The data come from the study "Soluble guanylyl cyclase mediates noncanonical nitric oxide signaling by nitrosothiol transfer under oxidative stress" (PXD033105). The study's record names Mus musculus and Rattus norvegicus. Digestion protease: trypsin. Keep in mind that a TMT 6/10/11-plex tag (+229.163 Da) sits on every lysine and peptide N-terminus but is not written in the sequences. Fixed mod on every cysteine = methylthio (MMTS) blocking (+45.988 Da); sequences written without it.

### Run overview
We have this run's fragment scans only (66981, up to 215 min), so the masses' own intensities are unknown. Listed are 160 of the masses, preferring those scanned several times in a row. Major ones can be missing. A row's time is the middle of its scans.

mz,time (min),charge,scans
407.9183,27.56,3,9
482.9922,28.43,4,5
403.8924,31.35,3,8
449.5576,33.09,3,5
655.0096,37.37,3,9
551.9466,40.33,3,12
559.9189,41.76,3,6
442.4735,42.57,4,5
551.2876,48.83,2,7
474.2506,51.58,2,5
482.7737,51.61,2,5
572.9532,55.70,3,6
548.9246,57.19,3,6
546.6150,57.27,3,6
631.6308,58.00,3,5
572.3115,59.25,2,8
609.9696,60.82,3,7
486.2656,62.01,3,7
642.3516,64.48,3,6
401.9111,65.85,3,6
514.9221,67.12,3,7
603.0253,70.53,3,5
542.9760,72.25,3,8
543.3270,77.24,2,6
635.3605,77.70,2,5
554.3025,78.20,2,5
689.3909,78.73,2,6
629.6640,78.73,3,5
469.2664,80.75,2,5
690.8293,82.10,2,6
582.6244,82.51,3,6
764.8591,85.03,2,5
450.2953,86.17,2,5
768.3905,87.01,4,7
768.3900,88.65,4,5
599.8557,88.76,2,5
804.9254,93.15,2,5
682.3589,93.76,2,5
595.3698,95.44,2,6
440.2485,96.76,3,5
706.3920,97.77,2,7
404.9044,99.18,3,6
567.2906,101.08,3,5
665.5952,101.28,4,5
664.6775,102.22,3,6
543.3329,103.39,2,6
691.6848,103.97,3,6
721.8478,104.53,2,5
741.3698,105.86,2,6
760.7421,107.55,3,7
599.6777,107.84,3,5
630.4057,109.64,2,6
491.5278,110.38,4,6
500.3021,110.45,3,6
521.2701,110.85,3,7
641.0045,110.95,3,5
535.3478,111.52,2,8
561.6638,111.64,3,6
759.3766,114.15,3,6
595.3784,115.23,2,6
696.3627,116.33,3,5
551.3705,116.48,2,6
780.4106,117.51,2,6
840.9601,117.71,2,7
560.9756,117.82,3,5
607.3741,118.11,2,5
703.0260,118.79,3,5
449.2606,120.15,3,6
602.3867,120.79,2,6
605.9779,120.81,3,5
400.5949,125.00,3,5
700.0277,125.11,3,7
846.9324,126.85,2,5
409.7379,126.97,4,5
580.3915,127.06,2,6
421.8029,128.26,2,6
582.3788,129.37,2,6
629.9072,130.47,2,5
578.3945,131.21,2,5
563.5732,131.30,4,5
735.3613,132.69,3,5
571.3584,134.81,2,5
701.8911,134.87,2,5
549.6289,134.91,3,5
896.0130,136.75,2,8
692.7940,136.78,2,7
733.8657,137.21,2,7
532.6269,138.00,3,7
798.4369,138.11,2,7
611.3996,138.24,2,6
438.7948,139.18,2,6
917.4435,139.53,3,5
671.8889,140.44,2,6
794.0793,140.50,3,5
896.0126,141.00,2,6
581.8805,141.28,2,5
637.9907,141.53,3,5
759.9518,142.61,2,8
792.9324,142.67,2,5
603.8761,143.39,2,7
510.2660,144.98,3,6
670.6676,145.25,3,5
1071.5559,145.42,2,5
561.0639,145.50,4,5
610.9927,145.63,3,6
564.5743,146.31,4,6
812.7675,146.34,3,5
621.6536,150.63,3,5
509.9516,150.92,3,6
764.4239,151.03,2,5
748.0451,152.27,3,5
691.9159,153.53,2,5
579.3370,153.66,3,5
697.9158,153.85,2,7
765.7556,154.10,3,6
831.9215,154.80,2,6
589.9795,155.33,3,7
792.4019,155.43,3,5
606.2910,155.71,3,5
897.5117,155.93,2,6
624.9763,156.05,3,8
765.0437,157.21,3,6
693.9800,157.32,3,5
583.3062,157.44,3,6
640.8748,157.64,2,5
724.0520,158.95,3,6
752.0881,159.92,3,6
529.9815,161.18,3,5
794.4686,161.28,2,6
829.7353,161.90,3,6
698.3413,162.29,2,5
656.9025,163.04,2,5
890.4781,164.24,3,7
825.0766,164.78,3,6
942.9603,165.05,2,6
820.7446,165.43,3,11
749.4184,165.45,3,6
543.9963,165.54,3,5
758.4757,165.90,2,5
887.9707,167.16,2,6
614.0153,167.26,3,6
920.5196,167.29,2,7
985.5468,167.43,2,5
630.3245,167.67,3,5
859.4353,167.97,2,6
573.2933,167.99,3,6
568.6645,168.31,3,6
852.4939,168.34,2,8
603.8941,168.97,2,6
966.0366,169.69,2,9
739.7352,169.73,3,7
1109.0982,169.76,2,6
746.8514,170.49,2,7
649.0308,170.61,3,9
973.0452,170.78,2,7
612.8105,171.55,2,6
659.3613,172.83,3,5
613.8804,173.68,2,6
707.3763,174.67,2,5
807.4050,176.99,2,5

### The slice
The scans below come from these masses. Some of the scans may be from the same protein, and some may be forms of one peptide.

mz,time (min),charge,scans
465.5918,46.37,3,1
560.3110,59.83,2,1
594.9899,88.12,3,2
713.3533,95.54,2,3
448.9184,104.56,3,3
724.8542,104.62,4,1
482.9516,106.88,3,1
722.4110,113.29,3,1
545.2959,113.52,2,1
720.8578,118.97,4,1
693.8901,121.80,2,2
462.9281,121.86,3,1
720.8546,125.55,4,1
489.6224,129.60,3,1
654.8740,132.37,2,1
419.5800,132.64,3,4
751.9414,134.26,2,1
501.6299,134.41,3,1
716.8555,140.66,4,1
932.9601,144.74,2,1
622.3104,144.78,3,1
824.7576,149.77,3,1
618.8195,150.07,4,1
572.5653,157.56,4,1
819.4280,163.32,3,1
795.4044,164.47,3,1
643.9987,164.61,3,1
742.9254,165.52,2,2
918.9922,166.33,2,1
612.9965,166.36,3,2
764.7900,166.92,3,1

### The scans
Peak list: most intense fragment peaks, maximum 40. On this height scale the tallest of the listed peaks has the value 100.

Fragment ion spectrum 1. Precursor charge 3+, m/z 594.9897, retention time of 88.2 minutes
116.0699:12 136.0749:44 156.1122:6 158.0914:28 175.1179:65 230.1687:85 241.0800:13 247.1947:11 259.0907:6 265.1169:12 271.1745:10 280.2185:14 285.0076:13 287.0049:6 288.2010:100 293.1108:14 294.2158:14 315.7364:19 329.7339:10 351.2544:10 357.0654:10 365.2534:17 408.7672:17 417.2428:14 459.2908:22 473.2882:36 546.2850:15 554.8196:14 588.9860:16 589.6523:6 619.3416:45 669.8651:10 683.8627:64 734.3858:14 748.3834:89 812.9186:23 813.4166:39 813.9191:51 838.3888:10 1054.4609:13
Possible sequences:
1. KAASEYEEEIR	secure
Fragment ions:
175.1179: y1
288.2010: y2
417.2428: y3
546.2850: y4
838.3888: y6
1054.4609: y8
294.2158: b1++
329.7339: b2++
365.2534: b3++
408.7672: b4++
473.2882: b5++
554.8196: b6++
619.3416: b7++
683.8627: b8++
748.3834: b9++
158.0914: y1-NH3
271.1745: y2-NH3
588.9860: p-H2O+++
241.0800: EE-H2O internal
259.0907: EE internal
265.1169: EY-CO internal
293.1108: EY internal
136.0749: immonium Y
230.1687: cleaved tag

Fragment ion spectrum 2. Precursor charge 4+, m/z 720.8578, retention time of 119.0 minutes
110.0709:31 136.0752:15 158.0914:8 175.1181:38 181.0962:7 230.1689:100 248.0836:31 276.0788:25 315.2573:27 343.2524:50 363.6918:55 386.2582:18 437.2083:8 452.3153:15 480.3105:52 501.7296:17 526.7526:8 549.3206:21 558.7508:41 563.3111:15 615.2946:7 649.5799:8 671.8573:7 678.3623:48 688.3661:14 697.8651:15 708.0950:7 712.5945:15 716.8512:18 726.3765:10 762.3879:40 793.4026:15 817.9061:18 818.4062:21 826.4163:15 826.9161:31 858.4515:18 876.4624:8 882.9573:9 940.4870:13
Possible sequences:
1. LHMDM(ox)ENLQEEKDTEISSTR	secure
Fragment ions:
175.1181: y1
563.3111: y5
793.4026: y7
697.8651: y10++
762.3879: y11++
826.4163: y12++
882.9573: y13++
343.2524: b1
480.3105: b2
726.3765: b4
363.6918: b4++
437.2083: b5++
501.7296: b6++
558.7508: b7++
615.2946: b8++
158.0914: y1-NH3
817.9061: y12-NH3++
315.2573: a1
452.3153: a2
110.0709: immonium H
230.1689: cleaved tag
818.4062: y12-NH3++ M+1

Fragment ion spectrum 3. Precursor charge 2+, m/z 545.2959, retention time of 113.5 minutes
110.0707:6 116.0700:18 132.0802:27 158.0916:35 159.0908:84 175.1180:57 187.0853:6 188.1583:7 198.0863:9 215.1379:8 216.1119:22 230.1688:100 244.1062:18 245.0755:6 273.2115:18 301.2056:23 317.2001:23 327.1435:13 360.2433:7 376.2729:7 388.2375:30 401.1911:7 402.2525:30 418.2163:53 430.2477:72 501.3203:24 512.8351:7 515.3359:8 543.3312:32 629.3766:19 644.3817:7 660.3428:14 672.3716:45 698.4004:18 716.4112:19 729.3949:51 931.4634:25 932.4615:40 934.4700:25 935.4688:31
Possible sequences:
1. AELEGWR	secure
Fragment ions:
175.1180: y1
418.2163: y3
660.3428: y5
301.2056: b1
430.2477: b2
543.3312: b3
672.3716: b4
729.3949: b5
158.0916: y1-NH3
401.1911: y3-NH3
273.2115: a1
402.2525: a2
515.3359: a3
644.3817: a4
216.1119: GW-CO internal
244.1062: GW internal
159.0908: immonium W
230.1688: cleaved tag

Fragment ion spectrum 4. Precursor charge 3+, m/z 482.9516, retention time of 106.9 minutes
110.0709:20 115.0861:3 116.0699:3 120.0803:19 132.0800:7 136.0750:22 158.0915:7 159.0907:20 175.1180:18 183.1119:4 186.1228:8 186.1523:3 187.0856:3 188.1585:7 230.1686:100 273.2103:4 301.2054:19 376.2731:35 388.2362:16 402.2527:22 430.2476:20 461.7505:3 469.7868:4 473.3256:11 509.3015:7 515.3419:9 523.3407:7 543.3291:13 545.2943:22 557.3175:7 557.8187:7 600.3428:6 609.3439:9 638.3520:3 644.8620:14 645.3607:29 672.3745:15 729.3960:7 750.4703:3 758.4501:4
Relative to scan 3, the neutral mass is about 357.26 Da heavier. Recurring here: that scan's b1, b2, b3, b4 and b5.
Possible sequences:
1. AELEGWRK	secure
Fragment ions:
376.2731: y1
388.2362: y4++
509.3015: y6++
301.2054: b1
430.2476: b2
543.3291: b3
672.3745: b4
729.3960: b5
758.4501: y4-NH3
273.2103: a1
402.2527: a2
515.3419: a3
159.0907: immonium W
230.1686: cleaved tag

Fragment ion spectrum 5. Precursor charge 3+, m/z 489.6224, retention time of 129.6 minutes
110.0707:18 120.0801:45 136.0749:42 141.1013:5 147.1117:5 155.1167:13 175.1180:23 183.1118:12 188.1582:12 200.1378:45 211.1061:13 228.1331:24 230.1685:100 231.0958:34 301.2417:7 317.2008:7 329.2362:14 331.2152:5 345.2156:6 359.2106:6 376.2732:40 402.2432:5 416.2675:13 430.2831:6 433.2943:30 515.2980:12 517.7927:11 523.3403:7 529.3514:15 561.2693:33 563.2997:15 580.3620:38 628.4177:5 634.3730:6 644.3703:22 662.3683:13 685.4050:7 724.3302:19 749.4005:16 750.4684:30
Possible sequences: unidentified

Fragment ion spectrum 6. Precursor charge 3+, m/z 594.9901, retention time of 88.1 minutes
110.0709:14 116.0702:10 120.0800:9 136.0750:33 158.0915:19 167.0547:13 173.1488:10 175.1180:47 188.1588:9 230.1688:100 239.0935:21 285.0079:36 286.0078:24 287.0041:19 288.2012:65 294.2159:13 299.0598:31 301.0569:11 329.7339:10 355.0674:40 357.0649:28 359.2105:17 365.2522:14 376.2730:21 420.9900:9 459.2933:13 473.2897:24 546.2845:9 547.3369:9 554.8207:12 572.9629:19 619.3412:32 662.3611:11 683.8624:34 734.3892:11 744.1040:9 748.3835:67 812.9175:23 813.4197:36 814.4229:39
The same precursor as scan 1 and at about the same time. The peaks in common include that scan's b5++, b6++, b7++, b8++, b9++, y1, y2 and y4.
Possible sequences:
1. KAASEYEEEIR	secure
Fragment ions:
175.1180: y1
288.2012: y2
546.2845: y4
294.2159: b1++
329.7339: b2++
365.2522: b3++
473.2897: b5++
554.8207: b6++
619.3412: b7++
683.8624: b8++
748.3835: b9++
158.0915: y1-NH3
136.0750: immonium Y
230.1688: cleaved tag

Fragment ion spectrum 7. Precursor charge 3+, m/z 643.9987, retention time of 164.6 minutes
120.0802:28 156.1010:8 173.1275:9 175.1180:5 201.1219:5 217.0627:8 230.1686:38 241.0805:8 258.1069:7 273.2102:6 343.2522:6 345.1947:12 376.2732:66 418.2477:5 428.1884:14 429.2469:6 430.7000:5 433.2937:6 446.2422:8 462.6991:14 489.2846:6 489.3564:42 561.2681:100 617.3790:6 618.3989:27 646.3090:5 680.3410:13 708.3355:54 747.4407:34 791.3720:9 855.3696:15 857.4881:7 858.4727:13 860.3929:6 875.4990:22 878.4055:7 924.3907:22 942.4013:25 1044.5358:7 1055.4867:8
Possible sequences:
1. DTDFM(ox)SLQEELK	secure
Fragment ions:
376.2732: y1
489.3564: y2
618.3989: y3
747.4407: y4
875.4990: y5
345.1947: b1
446.2422: b2
561.2681: b3
708.3355: b4
855.3696: b5
942.4013: b6
1055.4867: b7
857.4881: y5-H2O
858.4727: y5-NH3
429.2469: y5-H2O++
791.3720: b5-CH4SO
878.4055: b6-CH4SO
924.3907: b6-H2O
418.2477: a2
680.3410: a4
173.1275: SL-CO internal
201.1219: SL internal
258.1069: QE internal
120.0802: immonium F
230.1686: cleaved tag

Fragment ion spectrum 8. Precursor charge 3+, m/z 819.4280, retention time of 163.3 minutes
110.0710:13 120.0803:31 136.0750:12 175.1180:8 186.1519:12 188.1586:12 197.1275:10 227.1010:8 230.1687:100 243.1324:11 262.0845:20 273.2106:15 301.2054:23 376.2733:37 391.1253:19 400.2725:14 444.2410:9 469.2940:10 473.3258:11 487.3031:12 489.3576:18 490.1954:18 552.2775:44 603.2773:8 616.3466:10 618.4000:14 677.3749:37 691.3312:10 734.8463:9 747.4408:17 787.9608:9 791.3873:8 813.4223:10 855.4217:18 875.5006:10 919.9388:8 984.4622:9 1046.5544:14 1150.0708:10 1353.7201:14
Compared with scan 7, this peptide measures about 526.29 Da heavier. Shared peaks include that scan's y1, y2, y3, y4 and y5.
Possible sequences:
1. AVSERDTDFMSLQEELK	secure
Fragment ions:
376.2733: y1
489.3576: y2
618.4000: y3
747.4408: y4
875.5006: y5
1353.7201: y9
301.2054: b1
400.2725: b2
487.3031: b3
616.3466: b4
444.2410: b6++
552.2775: b8++
691.3312: b10++
734.8463: b11++
791.3873: b12++
855.4217: b13++
919.9388: b14++
984.4622: b15++
469.2940: b3-H2O
273.2106: a1
813.4223: p-H2O+++
243.1324: EL internal
120.0803: immonium F
230.1687: cleaved tag

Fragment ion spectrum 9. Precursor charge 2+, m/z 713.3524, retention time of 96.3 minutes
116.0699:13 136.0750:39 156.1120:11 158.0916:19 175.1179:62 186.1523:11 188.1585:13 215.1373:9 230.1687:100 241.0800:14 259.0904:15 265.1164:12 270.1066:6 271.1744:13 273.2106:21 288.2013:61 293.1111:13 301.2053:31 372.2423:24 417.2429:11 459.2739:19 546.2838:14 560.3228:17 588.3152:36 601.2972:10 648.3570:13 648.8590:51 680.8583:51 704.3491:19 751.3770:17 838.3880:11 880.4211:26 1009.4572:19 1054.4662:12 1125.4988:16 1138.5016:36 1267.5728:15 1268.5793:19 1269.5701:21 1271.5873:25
Compared with scan 1, the neutral mass is about 357.26 Da lighter. The peaks in common include scan 1's y1, y2, y3, y4, y6 and y8.
Possible sequences:
1. AASEYEEEIR	secure
Fragment ions:
175.1179: y1
288.2013: y2
417.2429: y3
546.2838: y4
838.3880: y6
1054.4662: y8
1125.4988: y9
301.2053: b1
372.2423: b2
459.2739: b3
588.3152: b4
751.3770: b5
880.4211: b6
1009.4572: b7
1138.5016: b8
158.0916: y1-NH3
271.1744: y2-NH3
273.2106: a1
560.3228: a4
704.3491: p-H2O++
241.0800: EE-H2O internal
259.0904: EE internal
265.1164: EY-CO internal
293.1111: EY internal
136.0750: immonium Y
230.1687: cleaved tag

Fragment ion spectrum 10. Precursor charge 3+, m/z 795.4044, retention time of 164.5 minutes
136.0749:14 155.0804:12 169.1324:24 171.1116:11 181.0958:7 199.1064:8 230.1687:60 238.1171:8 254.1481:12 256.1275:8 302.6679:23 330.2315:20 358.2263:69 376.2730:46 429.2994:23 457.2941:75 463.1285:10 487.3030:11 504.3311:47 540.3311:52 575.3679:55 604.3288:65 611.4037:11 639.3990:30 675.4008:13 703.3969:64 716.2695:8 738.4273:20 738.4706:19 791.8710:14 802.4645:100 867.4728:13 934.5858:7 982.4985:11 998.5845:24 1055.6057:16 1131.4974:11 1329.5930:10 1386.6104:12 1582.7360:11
Possible sequences:
1. QVM(ox)VVPVGPTCDEYAQK	secure
Fragment ions:
376.2730: y1
504.3311: y2
575.3679: y3
738.4273: y4
867.4728: y5
982.4985: y6
1131.4974: y7
1329.5930: y9
1386.6104: y10
1582.7360: y12
791.8710: y12++
358.2263: b1
457.2941: b2
604.3288: b3
703.3969: b4
802.4645: b5
998.5845: b7
1055.6057: b8
487.3030: y2-NH3
540.3311: b3-CH4SO
639.3990: b4-CH4SO
738.4706: b5-CH4SO
934.5858: b7-CH4SO
330.2315: a1
429.2994: a2
675.4008: a4
155.0804: GP internal
171.1116: PT-CO internal
181.0958: PT-H2O internal
199.1064: PT internal
238.1171: GPT-H2O internal
254.1481: PVG internal
256.1275: GPT internal
463.1285: PTCD internal
136.0749: immonium Y
230.1687: cleaved tag

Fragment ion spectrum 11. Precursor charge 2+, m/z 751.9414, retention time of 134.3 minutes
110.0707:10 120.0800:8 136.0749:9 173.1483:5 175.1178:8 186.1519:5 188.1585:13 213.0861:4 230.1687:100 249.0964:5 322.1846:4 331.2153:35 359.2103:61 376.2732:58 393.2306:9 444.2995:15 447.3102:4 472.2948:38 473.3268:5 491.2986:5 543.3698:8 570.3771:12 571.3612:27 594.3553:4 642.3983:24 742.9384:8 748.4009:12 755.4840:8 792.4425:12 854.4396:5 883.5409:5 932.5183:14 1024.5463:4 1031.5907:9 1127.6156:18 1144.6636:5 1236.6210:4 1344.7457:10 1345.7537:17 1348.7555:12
Possible sequences:
1. ELVALQEDK	secure
Fragment ions:
376.2732: y1
491.2986: y2
748.4009: y4
932.5183: y6
1031.5907: y7
1144.6636: y8
359.2103: b1
472.2948: b2
571.3612: b3
642.3983: b4
755.4840: b5
883.5409: b6
1127.6156: b8
331.2153: a1
444.2995: a2
543.3698: a3
742.9384: p-H2O++
230.1687: cleaved tag
Probable co-eluting peptide: YLGTQPEPDAVGLDSGHIR, charge 3, m/z 752.06; its peaks: y1 175.1178, b5 792.4425, y8 854.4396, y10 1024.5463, y12 1236.6210

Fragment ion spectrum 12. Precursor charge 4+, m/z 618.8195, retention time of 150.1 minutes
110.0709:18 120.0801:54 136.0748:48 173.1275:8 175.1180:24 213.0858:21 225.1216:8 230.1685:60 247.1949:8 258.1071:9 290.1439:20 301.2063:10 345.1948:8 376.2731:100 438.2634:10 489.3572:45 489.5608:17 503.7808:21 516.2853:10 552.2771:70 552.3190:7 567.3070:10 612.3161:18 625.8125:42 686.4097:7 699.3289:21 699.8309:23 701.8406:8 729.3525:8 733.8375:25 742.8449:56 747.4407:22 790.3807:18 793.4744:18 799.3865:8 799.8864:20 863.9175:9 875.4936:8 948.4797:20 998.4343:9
Compared with scan 8, the neutral mass is about 15.99 Da heavier. Recurring here: scan 8's b1, b8++, y1, y2, y4 and y5. Shifted by that mass, divided by the ion's charge: scan 8's b10++ to 699.3289, b11++ to 742.8449, b12++ to 799.3865.
Possible sequences:
1. AVSERDTDFM(ox)SLQEELK	secure
Fragment ions:
376.2731: y1
489.3572: y2
747.4407: y4
875.4936: y5
301.2063: b1
552.2771: b8++
625.8125: b9++
699.3289: b10++
742.8449: b11++
799.3865: b12++
733.8375: b11-H2O++
790.3807: b12-H2O++
258.1071: QE internal
120.0801: immonium F
230.1685: cleaved tag
699.8309: b10++ M+1

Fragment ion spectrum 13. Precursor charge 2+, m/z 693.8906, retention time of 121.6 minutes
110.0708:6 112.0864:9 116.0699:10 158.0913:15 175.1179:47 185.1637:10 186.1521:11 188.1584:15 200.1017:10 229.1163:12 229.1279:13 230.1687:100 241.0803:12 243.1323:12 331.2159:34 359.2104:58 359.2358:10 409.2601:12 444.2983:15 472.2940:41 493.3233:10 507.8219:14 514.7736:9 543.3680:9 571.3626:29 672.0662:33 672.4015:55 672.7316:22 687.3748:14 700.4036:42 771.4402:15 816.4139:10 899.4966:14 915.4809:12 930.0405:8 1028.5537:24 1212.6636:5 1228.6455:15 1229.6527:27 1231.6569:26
Possible sequences:
1. ELVEAQELAR	secure
Fragment ions:
175.1179: y1
359.2358: y3
687.3748: y6
816.4139: y7
915.4809: y8
359.2104: b1
472.2940: b2
571.3626: b3
700.4036: b4
771.4402: b5
899.4966: b6
1212.6636: b9
158.0913: y1-NH3
229.1279: y2-NH3
331.2159: a1
444.2983: a2
543.3680: a3
200.1017: AQ internal
229.1163: VE internal
243.1323: EL internal
112.0864: immonium R-NH3
230.1687: cleaved tag

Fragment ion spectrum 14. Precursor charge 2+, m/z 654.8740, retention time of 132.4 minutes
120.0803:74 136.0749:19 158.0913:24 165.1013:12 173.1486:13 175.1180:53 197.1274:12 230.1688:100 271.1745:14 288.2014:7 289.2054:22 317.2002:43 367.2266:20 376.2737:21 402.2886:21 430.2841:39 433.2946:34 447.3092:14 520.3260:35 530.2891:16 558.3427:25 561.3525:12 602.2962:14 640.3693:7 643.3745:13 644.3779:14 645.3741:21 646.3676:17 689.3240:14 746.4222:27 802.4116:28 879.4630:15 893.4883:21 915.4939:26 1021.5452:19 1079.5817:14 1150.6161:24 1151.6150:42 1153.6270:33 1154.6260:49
Possible sequences:
1. SLQSTFQLR	secure
Fragment ions:
175.1180: y1
288.2014: y2
879.4630: y7
317.2002: b1
430.2841: b2
558.3427: b3
645.3741: b4
746.4222: b5
893.4883: b6
1021.5452: b7
158.0913: y1-NH3
271.1745: y2-NH3
289.2054: a1
402.2886: a2
120.0803: immonium F
230.1688: cleaved tag

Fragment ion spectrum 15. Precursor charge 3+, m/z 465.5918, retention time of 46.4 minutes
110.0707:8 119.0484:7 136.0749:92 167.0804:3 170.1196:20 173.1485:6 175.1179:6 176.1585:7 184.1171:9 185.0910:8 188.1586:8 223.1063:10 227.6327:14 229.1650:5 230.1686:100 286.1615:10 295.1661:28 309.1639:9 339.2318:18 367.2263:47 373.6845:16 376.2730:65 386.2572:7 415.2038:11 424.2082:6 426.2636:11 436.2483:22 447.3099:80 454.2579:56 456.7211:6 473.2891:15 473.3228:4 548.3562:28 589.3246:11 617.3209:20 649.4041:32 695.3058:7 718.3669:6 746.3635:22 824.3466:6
Possible sequences:
1. HSYETTAK	secure
Fragment ions:
376.2730: y1
447.3099: y2
548.3562: y3
649.4041: y4
367.2263: b1
184.1171: b1++
454.2579: b2
227.6327: b2++
617.3209: b3
309.1639: b3++
746.3635: b4
373.6845: b4++
424.2082: b5++
436.2483: b2-H2O
415.2038: b5-H2O++
339.2318: a1
426.2636: a2
589.3246: a3
718.3669: a4
110.0707: immonium H
136.0749: immonium Y
230.1686: cleaved tag

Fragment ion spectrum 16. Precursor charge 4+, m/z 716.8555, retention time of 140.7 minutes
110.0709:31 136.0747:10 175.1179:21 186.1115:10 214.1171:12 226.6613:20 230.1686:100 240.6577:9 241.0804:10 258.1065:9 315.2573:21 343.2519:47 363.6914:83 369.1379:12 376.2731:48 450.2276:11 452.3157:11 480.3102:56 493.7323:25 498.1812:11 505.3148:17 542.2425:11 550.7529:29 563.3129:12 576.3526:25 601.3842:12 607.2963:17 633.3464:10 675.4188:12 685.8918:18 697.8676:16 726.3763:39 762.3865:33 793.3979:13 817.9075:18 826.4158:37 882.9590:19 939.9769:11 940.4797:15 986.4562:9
Compared with scan 2, this peptide measures about 16.01 Da lighter. The peaks in common include scan 2's b4++, y1, y5, y7, y10++, y11++, y12++ and y13++. Moved by the same mass, divided by the ion's charge: scan 2's b6++ to 493.7323, b7++ to 550.7529, b8++ to 607.2963.
Possible sequences:
1. LHMDMENLQEEKDTEISSTR	secure
Fragment ions:
175.1179: y1
450.2276: y4
563.3129: y5
793.3979: y7
633.3464: y9++
697.8676: y10++
762.3865: y11++
826.4158: y12++
882.9590: y13++
939.9769: y14++
343.2519: b1
480.3102: b2
240.6577: b2++
726.3763: b4
363.6914: b4++
986.4562: b6
493.7323: b6++
550.7529: b7++
607.2963: b8++
817.9075: y12-NH3++
542.2425: b7-NH3++
315.2573: a1
452.3157: a2
258.1065: QE internal
110.0709: immonium H
230.1686: cleaved tag
940.4797: y14++ M+1

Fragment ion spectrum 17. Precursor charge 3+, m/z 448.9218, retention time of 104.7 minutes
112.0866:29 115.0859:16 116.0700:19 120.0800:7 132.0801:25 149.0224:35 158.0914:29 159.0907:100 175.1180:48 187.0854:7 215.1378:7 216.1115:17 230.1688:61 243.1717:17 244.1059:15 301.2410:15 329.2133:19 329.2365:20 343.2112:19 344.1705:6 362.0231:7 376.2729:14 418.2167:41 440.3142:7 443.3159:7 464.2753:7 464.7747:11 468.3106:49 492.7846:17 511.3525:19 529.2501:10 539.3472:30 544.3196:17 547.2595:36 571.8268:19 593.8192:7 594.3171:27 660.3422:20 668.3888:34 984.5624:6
Relative to scan 3, this peptide measures about 255.17 Da heavier. Shared peaks include scan 3's y1, y3 and y5. Moved by the same mass: that scan's b5 to 984.5624 (b7 here).
Possible sequences:
1. VRAELEGWR	secure
Fragment ions:
175.1180: y1
418.2167: y3
547.2595: y4
660.3422: y5
329.2365: b1
243.1717: b2++
343.2112: b4++
464.2753: b6++
984.5624: b7
492.7846: b7++
158.0914: y1-NH3
344.1705: y2-NH3
529.2501: y4-H2O
468.3106: b2-NH3
539.3472: b3-NH3
668.3888: b4-NH3
301.2410: a1
216.1115: GW-CO internal
244.1059: GW internal
112.0866: immonium R-NH3
159.0907: immonium W
230.1688: cleaved tag

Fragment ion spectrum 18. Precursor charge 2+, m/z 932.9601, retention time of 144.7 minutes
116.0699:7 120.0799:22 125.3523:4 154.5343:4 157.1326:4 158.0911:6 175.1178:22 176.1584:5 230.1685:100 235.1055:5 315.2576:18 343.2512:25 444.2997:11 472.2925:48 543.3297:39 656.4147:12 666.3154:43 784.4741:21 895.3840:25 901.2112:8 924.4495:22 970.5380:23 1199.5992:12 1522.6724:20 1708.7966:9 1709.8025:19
Possible sequences:
1. IEALQADNDFTNER	secure
Fragment ions:
175.1178: y1
666.3154: y5
895.3840: y7
1522.6724: y13
343.2512: b1
472.2925: b2
543.3297: b3
656.4147: b4
784.4741: b5
970.5380: b7
1199.5992: b9
158.0911: y1-NH3
315.2576: a1
444.2997: a2
924.4495: p-NH3++
120.0799: immonium F
230.1685: cleaved tag

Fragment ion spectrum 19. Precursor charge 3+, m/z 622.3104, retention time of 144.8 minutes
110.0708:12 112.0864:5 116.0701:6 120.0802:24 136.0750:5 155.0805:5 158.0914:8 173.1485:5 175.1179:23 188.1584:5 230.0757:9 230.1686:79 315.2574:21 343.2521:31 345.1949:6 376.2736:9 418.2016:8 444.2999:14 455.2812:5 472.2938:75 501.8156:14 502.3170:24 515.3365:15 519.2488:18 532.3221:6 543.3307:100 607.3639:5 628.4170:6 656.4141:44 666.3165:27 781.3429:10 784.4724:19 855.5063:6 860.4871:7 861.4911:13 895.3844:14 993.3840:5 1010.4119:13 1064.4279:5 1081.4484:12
The same neutral mass as scan 18, at another charge and at about the same time. The peaks in common include scan 18's b1, b2, b3, b4, b5, y1, y5 and y7.
Possible sequences:
1. IEALQADNDFTNER	secure
Fragment ions:
175.1179: y1
418.2016: y3
519.2488: y4
666.3165: y5
781.3429: y6
895.3844: y7
1010.4119: y8
1081.4484: y9
343.2521: b1
472.2938: b2
543.3307: b3
656.4141: b4
784.4724: b5
855.5063: b6
158.0914: y1-NH3
993.3840: y8-NH3
1064.4279: y9-NH3
315.2574: a1
444.2999: a2
515.3365: a3
628.4170: a4
230.0757: DN internal
112.0864: immonium R-NH3
120.0802: immonium F
230.1686: cleaved tag

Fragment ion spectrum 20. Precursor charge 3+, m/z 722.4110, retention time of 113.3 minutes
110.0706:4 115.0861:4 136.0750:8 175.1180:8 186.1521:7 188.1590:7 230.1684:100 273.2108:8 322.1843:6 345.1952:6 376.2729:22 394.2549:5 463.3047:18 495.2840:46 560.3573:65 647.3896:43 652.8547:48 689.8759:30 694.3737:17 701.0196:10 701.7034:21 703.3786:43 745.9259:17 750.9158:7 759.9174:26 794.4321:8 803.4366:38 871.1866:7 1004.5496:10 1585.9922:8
Possible sequences:
1. AKESDLSDTLSPSK	secure
Fragment ions:
376.2729: y1
463.3047: y2
560.3573: y3
647.3896: y4
394.2549: b3++
495.2840: b5++
652.8547: b8++
703.3786: b9++
759.9174: b10++
803.4366: b11++
694.3737: b9-H2O++
750.9158: b10-H2O++
794.4321: b11-H2O++
273.2108: a1
230.1684: cleaved tag

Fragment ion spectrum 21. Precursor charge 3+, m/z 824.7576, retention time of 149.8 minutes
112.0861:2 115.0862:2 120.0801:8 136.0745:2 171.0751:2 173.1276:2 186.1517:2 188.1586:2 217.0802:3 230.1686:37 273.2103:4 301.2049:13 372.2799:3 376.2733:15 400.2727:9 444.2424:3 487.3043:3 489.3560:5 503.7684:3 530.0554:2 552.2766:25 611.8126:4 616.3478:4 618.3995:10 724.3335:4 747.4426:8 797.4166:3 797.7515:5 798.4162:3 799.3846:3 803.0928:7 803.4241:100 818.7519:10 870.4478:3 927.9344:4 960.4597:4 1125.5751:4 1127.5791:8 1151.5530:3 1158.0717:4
Same neutral mass as scan 12, in a different charge state and at about the same time. Shared peaks include that scan's b1, b8++, b12++, y1, y2 and y4.
Possible sequences:
1. AVSERDTDFM(ox)SLQEELK	secure
Fragment ions:
376.2733: y1
489.3560: y2
618.3995: y3
747.4426: y4
301.2049: b1
400.2727: b2
487.3043: b3
616.3478: b4
444.2424: b6++
552.2766: b8++
799.3846: b12++
927.9344: b14++
870.4478: b6-NH3
273.2103: a1
372.2799: a2
803.4241: p-CH4SO+++
818.7519: p-H2O+++
112.0861: immonium R-NH3
120.0801: immonium F
230.1686: cleaved tag

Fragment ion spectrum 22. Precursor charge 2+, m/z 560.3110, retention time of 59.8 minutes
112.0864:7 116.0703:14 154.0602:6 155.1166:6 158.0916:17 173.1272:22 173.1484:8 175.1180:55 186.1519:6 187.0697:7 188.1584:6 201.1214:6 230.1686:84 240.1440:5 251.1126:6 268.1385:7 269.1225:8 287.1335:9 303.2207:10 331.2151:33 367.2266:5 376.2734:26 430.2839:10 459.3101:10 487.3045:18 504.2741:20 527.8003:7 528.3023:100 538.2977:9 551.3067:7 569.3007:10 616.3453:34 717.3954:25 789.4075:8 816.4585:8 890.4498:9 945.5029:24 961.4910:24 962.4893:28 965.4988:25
Possible sequences:
1. TVGETVER	secure
Fragment ions:
175.1180: y1
504.2741: y4
789.4075: y7
331.2151: b1
430.2839: b2
487.3045: b3
616.3453: b4
717.3954: b5
816.4585: b6
945.5029: b7
158.0916: y1-NH3
287.1335: y2-NH3
303.2207: a1
459.3101: a3
551.3067: p-H2O++
112.0864: immonium R-NH3
230.1686: cleaved tag

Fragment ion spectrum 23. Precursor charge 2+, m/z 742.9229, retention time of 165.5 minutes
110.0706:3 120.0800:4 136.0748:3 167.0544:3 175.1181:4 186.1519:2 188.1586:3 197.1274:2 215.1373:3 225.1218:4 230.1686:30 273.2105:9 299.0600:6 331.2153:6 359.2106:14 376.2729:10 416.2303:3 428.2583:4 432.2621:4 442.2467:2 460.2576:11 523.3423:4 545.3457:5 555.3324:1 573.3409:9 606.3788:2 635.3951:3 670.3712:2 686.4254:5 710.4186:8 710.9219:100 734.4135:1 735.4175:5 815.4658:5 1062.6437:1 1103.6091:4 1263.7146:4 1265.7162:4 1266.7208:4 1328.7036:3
Possible sequences:
1. ETLLEM(ox)FK	secure
Fragment ions:
376.2729: y1
523.3423: y2
670.3712: y3
359.2106: b1
460.2576: b2
573.3409: b3
686.4254: b4
815.4658: b5
606.3788: y3-CH4SO
735.4175: y4-CH4SO
442.2467: b2-H2O
555.3324: b3-H2O
331.2153: a1
432.2621: a2
545.3457: a3
710.9219: p-CH4SO++
734.4135: p-NH3++
120.0800: immonium F
230.1686: cleaved tag

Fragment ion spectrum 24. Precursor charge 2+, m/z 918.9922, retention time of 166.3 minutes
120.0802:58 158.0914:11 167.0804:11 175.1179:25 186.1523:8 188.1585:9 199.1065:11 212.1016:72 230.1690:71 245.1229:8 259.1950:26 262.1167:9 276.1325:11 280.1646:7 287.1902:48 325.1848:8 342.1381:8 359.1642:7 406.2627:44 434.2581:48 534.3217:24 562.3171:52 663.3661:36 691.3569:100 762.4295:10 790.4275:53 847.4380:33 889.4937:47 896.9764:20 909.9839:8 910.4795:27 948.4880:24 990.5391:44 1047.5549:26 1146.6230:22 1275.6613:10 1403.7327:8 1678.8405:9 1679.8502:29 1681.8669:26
Possible sequences:
1. GFQEVVTPNIFNSR	secure
Fragment ions:
175.1179: y1
847.4380: y7
948.4880: y8
1047.5549: y9
1146.6230: y10
1275.6613: y11
1403.7327: y12
287.1902: b1
434.2581: b2
562.3171: b3
691.3569: b4
790.4275: b5
889.4937: b6
990.5391: b7
158.0914: y1-NH3
245.1229: y2-NH3
359.1642: y3-NH3
259.1950: a1
406.2627: a2
534.3217: a3
663.3661: a4
762.4295: a5
909.9839: p-H2O++
910.4795: p-NH3++
199.1065: TP internal
212.1016: PN internal
262.1167: FN internal
276.1325: FQ internal
325.1848: PNI internal
120.0802: immonium F
230.1690: cleaved tag

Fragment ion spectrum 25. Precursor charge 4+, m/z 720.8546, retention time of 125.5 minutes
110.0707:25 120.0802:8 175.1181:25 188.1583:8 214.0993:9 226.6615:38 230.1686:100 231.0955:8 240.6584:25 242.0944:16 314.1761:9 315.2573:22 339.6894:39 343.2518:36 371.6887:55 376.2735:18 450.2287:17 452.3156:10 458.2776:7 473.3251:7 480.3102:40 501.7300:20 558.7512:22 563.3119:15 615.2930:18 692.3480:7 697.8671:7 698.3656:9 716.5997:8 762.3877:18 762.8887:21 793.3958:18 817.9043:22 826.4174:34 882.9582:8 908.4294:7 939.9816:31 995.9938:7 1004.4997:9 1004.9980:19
Same precursor as scan 2, but 7 min later. A modification may sit on another residue here, which would move the fragments between the two sites. The peaks in common include that scan's b8++, y1, y5, y7, y10++, y11++, y12++ and y13++.
Possible sequences:
1. LHM(ox)DMENLQEEKDTEISSTR	secure
Fragment ions:
175.1181: y1
450.2287: y4
563.3119: y5
692.3480: y6
793.3958: y7
908.4294: y8
697.8671: y10++
762.3877: y11++
826.4174: y12++
882.9582: y13++
939.9816: y14++
1004.4997: y15++
343.2518: b1
480.3102: b2
240.6584: b2++
314.1761: b3++
371.6887: b4++
501.7300: b6++
558.7512: b7++
615.2930: b8++
817.9043: y12-NH3++
995.9938: y15-NH3++
315.2573: a1
452.3156: a2
716.5997: p-NH3++++
231.0955: TE internal
110.0707: immonium H
230.1686: cleaved tag
698.3656: y10++ M+1
762.8887: y11++ M+1
1004.9980: y15++ M+1

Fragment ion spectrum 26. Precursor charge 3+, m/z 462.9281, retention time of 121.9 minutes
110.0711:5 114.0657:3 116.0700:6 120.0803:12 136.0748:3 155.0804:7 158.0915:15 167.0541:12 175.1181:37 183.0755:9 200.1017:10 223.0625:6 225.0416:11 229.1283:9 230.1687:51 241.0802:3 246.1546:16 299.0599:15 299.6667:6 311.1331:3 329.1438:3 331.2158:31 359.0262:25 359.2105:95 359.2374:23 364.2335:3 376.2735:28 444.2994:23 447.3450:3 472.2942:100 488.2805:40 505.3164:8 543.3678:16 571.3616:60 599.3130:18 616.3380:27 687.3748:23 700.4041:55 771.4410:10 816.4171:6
The same neutral mass as scan 13, at another charge and at about the same time. Recurring here: that scan's b2, b3, b4, b5, y1, y3, y6 and y7.
Possible sequences:
1. ELVEAQELAR	secure
Fragment ions:
175.1181: y1
246.1546: y2
359.2374: y3
488.2805: y4
616.3380: y5
687.3748: y6
816.4171: y7
359.2105: b1
472.2942: b2
571.3616: b3
700.4041: b4
771.4410: b5
158.0915: y1-NH3
229.1283: y2-NH3
599.3130: y5-NH3
299.6667: y5-H2O++
331.2158: a1
444.2994: a2
543.3678: a3
200.1017: AQ internal
311.1331: EAQ-H2O internal
329.1438: EAQ internal
230.1687: cleaved tag

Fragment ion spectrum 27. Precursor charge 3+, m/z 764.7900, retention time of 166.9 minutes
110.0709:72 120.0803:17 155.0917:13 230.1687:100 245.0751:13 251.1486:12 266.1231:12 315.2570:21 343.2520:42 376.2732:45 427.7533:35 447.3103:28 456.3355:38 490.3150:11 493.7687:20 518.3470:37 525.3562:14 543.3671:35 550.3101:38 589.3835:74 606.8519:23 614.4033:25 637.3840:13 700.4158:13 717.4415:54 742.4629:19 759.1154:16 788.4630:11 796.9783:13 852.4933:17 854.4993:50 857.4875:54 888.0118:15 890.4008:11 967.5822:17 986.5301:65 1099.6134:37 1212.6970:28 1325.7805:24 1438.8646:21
Possible sequences:
1. LLSAQDEILLLHQAAAK	secure
Fragment ions:
376.2732: y1
447.3103: y2
518.3470: y3
589.3835: y4
717.4415: y5
854.4993: y6
427.7533: y6++
967.5822: y7
343.2520: b1
456.3355: b2
543.3671: b3
614.4033: b4
742.4629: b5
857.4875: b6
986.5301: b7
1099.6134: b8
1212.6970: b9
1325.7805: b10
1438.8646: b11
788.4630: b12++
852.4933: b13++
888.0118: b14++
700.4158: y5-NH3
525.3562: b3-H2O
315.2570: a1
759.1154: p-NH3+++
245.0751: DE internal
251.1486: LH internal
266.1231: HQ internal
110.0709: immonium H
230.1687: cleaved tag

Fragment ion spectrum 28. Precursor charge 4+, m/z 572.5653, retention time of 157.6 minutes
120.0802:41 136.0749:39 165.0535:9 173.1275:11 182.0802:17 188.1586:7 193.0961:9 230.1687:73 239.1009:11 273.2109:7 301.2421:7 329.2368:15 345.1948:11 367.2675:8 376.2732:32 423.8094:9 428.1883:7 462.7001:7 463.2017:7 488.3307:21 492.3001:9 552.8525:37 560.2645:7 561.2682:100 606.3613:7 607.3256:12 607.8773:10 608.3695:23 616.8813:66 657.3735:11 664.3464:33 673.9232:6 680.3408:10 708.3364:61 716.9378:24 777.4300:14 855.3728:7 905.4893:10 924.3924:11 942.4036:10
Compared with scan 7, this peptide measures about 357.26 Da heavier. Recurring here: that scan's b1, b3, b4, b5, b6 and y1.
Possible sequences:
1. DTDFM(ox)SLQEELKK	secure
Fragment ions:
376.2732: y1
367.2675: y2++
423.8094: y3++
488.3307: y4++
552.8525: y5++
616.8813: y6++
716.9378: y8++
345.1948: b1
561.2682: b3
708.3364: b4
855.3728: b5
942.4036: b6
607.8773: y6-H2O++
608.3695: y6-NH3++
924.3924: b6-H2O
680.3408: a4
120.0802: immonium F
230.1687: cleaved tag

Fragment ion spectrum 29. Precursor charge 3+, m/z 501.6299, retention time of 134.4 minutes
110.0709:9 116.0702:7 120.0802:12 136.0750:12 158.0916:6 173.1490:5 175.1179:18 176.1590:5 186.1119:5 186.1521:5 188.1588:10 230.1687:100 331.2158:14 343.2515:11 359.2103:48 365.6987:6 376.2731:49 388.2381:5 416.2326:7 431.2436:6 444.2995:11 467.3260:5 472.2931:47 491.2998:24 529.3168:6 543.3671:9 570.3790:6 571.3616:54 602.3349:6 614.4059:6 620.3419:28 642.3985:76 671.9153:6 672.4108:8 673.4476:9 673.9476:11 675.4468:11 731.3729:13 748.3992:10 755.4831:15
The same neutral mass as scan 11, in a different charge state and at about the same time. Recurring here: scan 11's b1, b2, b3, b4, b5, y1, y2 and y4.
Possible sequences:
1. ELVALQEDK	secure
Fragment ions:
376.2731: y1
491.2998: y2
620.3419: y3
748.3992: y4
431.2436: y5++
359.2103: b1
472.2931: b2
571.3616: b3
642.3985: b4
755.4831: b5
602.3349: y3-H2O
731.3729: y4-NH3
365.6987: y4-H2O++
331.2158: a1
444.2995: a2
543.3671: a3
614.4059: a4
230.1687: cleaved tag

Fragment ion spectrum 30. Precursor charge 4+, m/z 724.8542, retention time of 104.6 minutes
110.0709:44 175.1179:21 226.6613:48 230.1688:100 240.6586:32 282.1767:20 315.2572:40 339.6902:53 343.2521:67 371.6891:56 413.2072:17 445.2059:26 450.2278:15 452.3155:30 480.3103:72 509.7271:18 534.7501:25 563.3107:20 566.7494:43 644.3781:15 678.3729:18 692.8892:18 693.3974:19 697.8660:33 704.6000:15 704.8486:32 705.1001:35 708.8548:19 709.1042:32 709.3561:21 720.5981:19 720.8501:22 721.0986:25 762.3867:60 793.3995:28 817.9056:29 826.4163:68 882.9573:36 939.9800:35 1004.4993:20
Relative to scan 2, this peptide measures about 15.99 Da heavier. Shared peaks include that scan's b2, y1, y5, y7, y10++, y11++, y12++ and y13++. Shifted by that mass, divided by the ion's charge: scan 2's b4++ to 371.6891, b5++ to 445.2059, b6++ to 509.7271, b7++ to 566.7494.
Possible sequences:
1. LHM(ox)DM(ox)ENLQEEKDTEISSTR	secure
Fragment ions:
175.1179: y1
450.2278: y4
563.3107: y5
793.3995: y7
697.8660: y10++
762.3867: y11++
826.4163: y12++
882.9573: y13++
939.9800: y14++
1004.4993: y15++
343.2521: b1
480.3103: b2
240.6586: b2++
371.6891: b4++
445.2059: b5++
509.7271: b6++
566.7494: b7++
817.9056: y12-NH3++
678.3729: b4-CH4SO
315.2572: a1
452.3155: a2
708.8548: p-CH4SO++++
720.5981: p-NH3++++
110.0709: immonium H
230.1688: cleaved tag
709.1042: p-CH4SO++++ M+1
709.3561: p-CH4SO++++ M+2
720.8501: p-NH3++++ M+1
721.0986: p-NH3++++ M+2

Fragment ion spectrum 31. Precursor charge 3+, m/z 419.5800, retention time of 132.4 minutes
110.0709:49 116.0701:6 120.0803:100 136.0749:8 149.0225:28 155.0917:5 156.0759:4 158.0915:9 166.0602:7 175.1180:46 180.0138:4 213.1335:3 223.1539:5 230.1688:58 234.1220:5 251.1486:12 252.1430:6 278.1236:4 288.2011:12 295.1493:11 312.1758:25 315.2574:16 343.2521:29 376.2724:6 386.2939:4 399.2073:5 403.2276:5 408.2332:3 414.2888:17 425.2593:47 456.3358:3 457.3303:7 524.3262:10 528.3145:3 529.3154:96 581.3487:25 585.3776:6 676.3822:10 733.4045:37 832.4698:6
Possible sequences:
1. LADFGVLHR	secure
Fragment ions:
175.1180: y1
312.1758: y2
425.2593: y3
213.1335: y3++
524.3262: y4
581.3487: y5
343.2521: b1
414.2888: b2
529.3154: b3
676.3822: b4
733.4045: b5
832.4698: b6
158.0915: y1-NH3
295.1493: y2-NH3
408.2332: y3-NH3
315.2574: a1
386.2939: a2
223.1539: LH-CO internal
251.1486: LH internal
110.0709: immonium H
120.0803: immonium F
230.1688: cleaved tag

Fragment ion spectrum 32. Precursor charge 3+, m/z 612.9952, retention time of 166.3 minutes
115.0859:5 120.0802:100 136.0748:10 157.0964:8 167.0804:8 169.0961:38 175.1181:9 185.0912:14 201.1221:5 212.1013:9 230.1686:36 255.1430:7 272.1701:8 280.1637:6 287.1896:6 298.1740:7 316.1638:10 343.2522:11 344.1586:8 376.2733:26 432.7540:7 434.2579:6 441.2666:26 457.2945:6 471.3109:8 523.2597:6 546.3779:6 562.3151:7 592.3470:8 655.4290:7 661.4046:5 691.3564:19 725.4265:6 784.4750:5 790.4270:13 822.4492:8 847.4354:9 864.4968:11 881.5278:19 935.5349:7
Same neutral mass as scan 24, in a different charge state and at about the same time. Shared peaks include scan 24's b1, b2, b3, b4, b5, y1 and y7.
Possible sequences:
1. GFQEVVTPNIFNSR	secure
Fragment ions:
175.1181: y1
523.2597: y4
847.4354: y7
287.1896: b1
434.2579: b2
562.3151: b3
691.3564: b4
790.4270: b5
280.1637: VTP-H2O internal
298.1740: VTP internal
120.0802: immonium F
230.1686: cleaved tag
Probable co-eluting peptide: LYQSTLLQDGLK, charge 3, m/z 613.03; its peaks: y1 376.2733, y3 546.3779, y4 661.4046, b5 822.4492, b6 935.5349

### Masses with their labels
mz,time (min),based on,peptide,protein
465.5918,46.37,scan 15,HSYETTAK,Slmap
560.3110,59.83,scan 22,TVGETVER,Tars1
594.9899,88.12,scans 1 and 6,KAASEYEEEIR,Slmap
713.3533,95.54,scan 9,AASEYEEEIR,Slmap
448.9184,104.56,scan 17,VRAELEGWR,Slmap
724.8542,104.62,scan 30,LHM(ox)DM(ox)ENLQEEKDTEISSTR,Slmap
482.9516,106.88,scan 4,AELEGWRK,Slmap
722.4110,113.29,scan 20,AKESDLSDTLSPSK,Slmap
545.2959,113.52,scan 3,AELEGWR,Slmap
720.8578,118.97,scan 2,LHMDM(ox)ENLQEEKDTEISSTR,Slmap
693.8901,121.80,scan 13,ELVEAQELAR,Slmap
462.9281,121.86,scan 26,ELVEAQELAR,Slmap
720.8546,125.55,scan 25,LHM(ox)DMENLQEEKDTEISSTR,Slmap
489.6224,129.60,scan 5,not assigned,-
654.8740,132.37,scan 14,SLQSTFQLR,Slmap
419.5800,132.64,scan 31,LADFGVLHR,Tars1 (or a close relative)
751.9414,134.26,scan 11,ELVALQEDK,Slmap
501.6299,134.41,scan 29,ELVALQEDK,Slmap
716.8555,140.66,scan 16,LHMDMENLQEEKDTEISSTR,Slmap
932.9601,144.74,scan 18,IEALQADNDFTNER,Slmap
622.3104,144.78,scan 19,IEALQADNDFTNER,Slmap
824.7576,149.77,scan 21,AVSERDTDFM(ox)SLQEELK,Slmap
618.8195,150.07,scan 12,AVSERDTDFM(ox)SLQEELK,Slmap
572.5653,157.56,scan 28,DTDFM(ox)SLQEELKK,Slmap
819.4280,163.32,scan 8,AVSERDTDFMSLQEELK,Slmap
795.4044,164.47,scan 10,QVM(ox)VVPVGPTCDEYAQK,Tars1
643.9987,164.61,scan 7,DTDFM(ox)SLQEELK,Slmap
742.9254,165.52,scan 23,ETLLEM(ox)FK,Tars1
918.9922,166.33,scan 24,GFQEVVTPNIFNSR,Tars1
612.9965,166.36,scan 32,GFQEVVTPNIFNSR,Tars1
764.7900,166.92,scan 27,LLSAQDEILLLHQAAAK,Slmap

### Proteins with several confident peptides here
- Scans 1, 2, 3, 4, 6, 7, 8, 9, 11, 12, 13, 14, 15, 16, 17, 18, 19, 20, 21, 25, 26, 27, 28, 29 and 30: 16 peptides of Sarcolemmal membrane-associated protein (Slmap, P0C219, Rattus norvegicus). These scans cover residues 241-257, 362-375, 466-479, 531-540, 583-602 and 605-668 of its 858 residues.
- Scans 10, 22, 23, 24, 31 and 32: 5 peptides of Threonine--tRNA ligase 1, cytoplasmic (Tars1, Q5XHY5, Rattus norvegicus). These scans cover residues 196-203, 340-353, 406-414, 592-608 and 672-679 of its 695 residues. 1 of the peptides could also come from a close relative.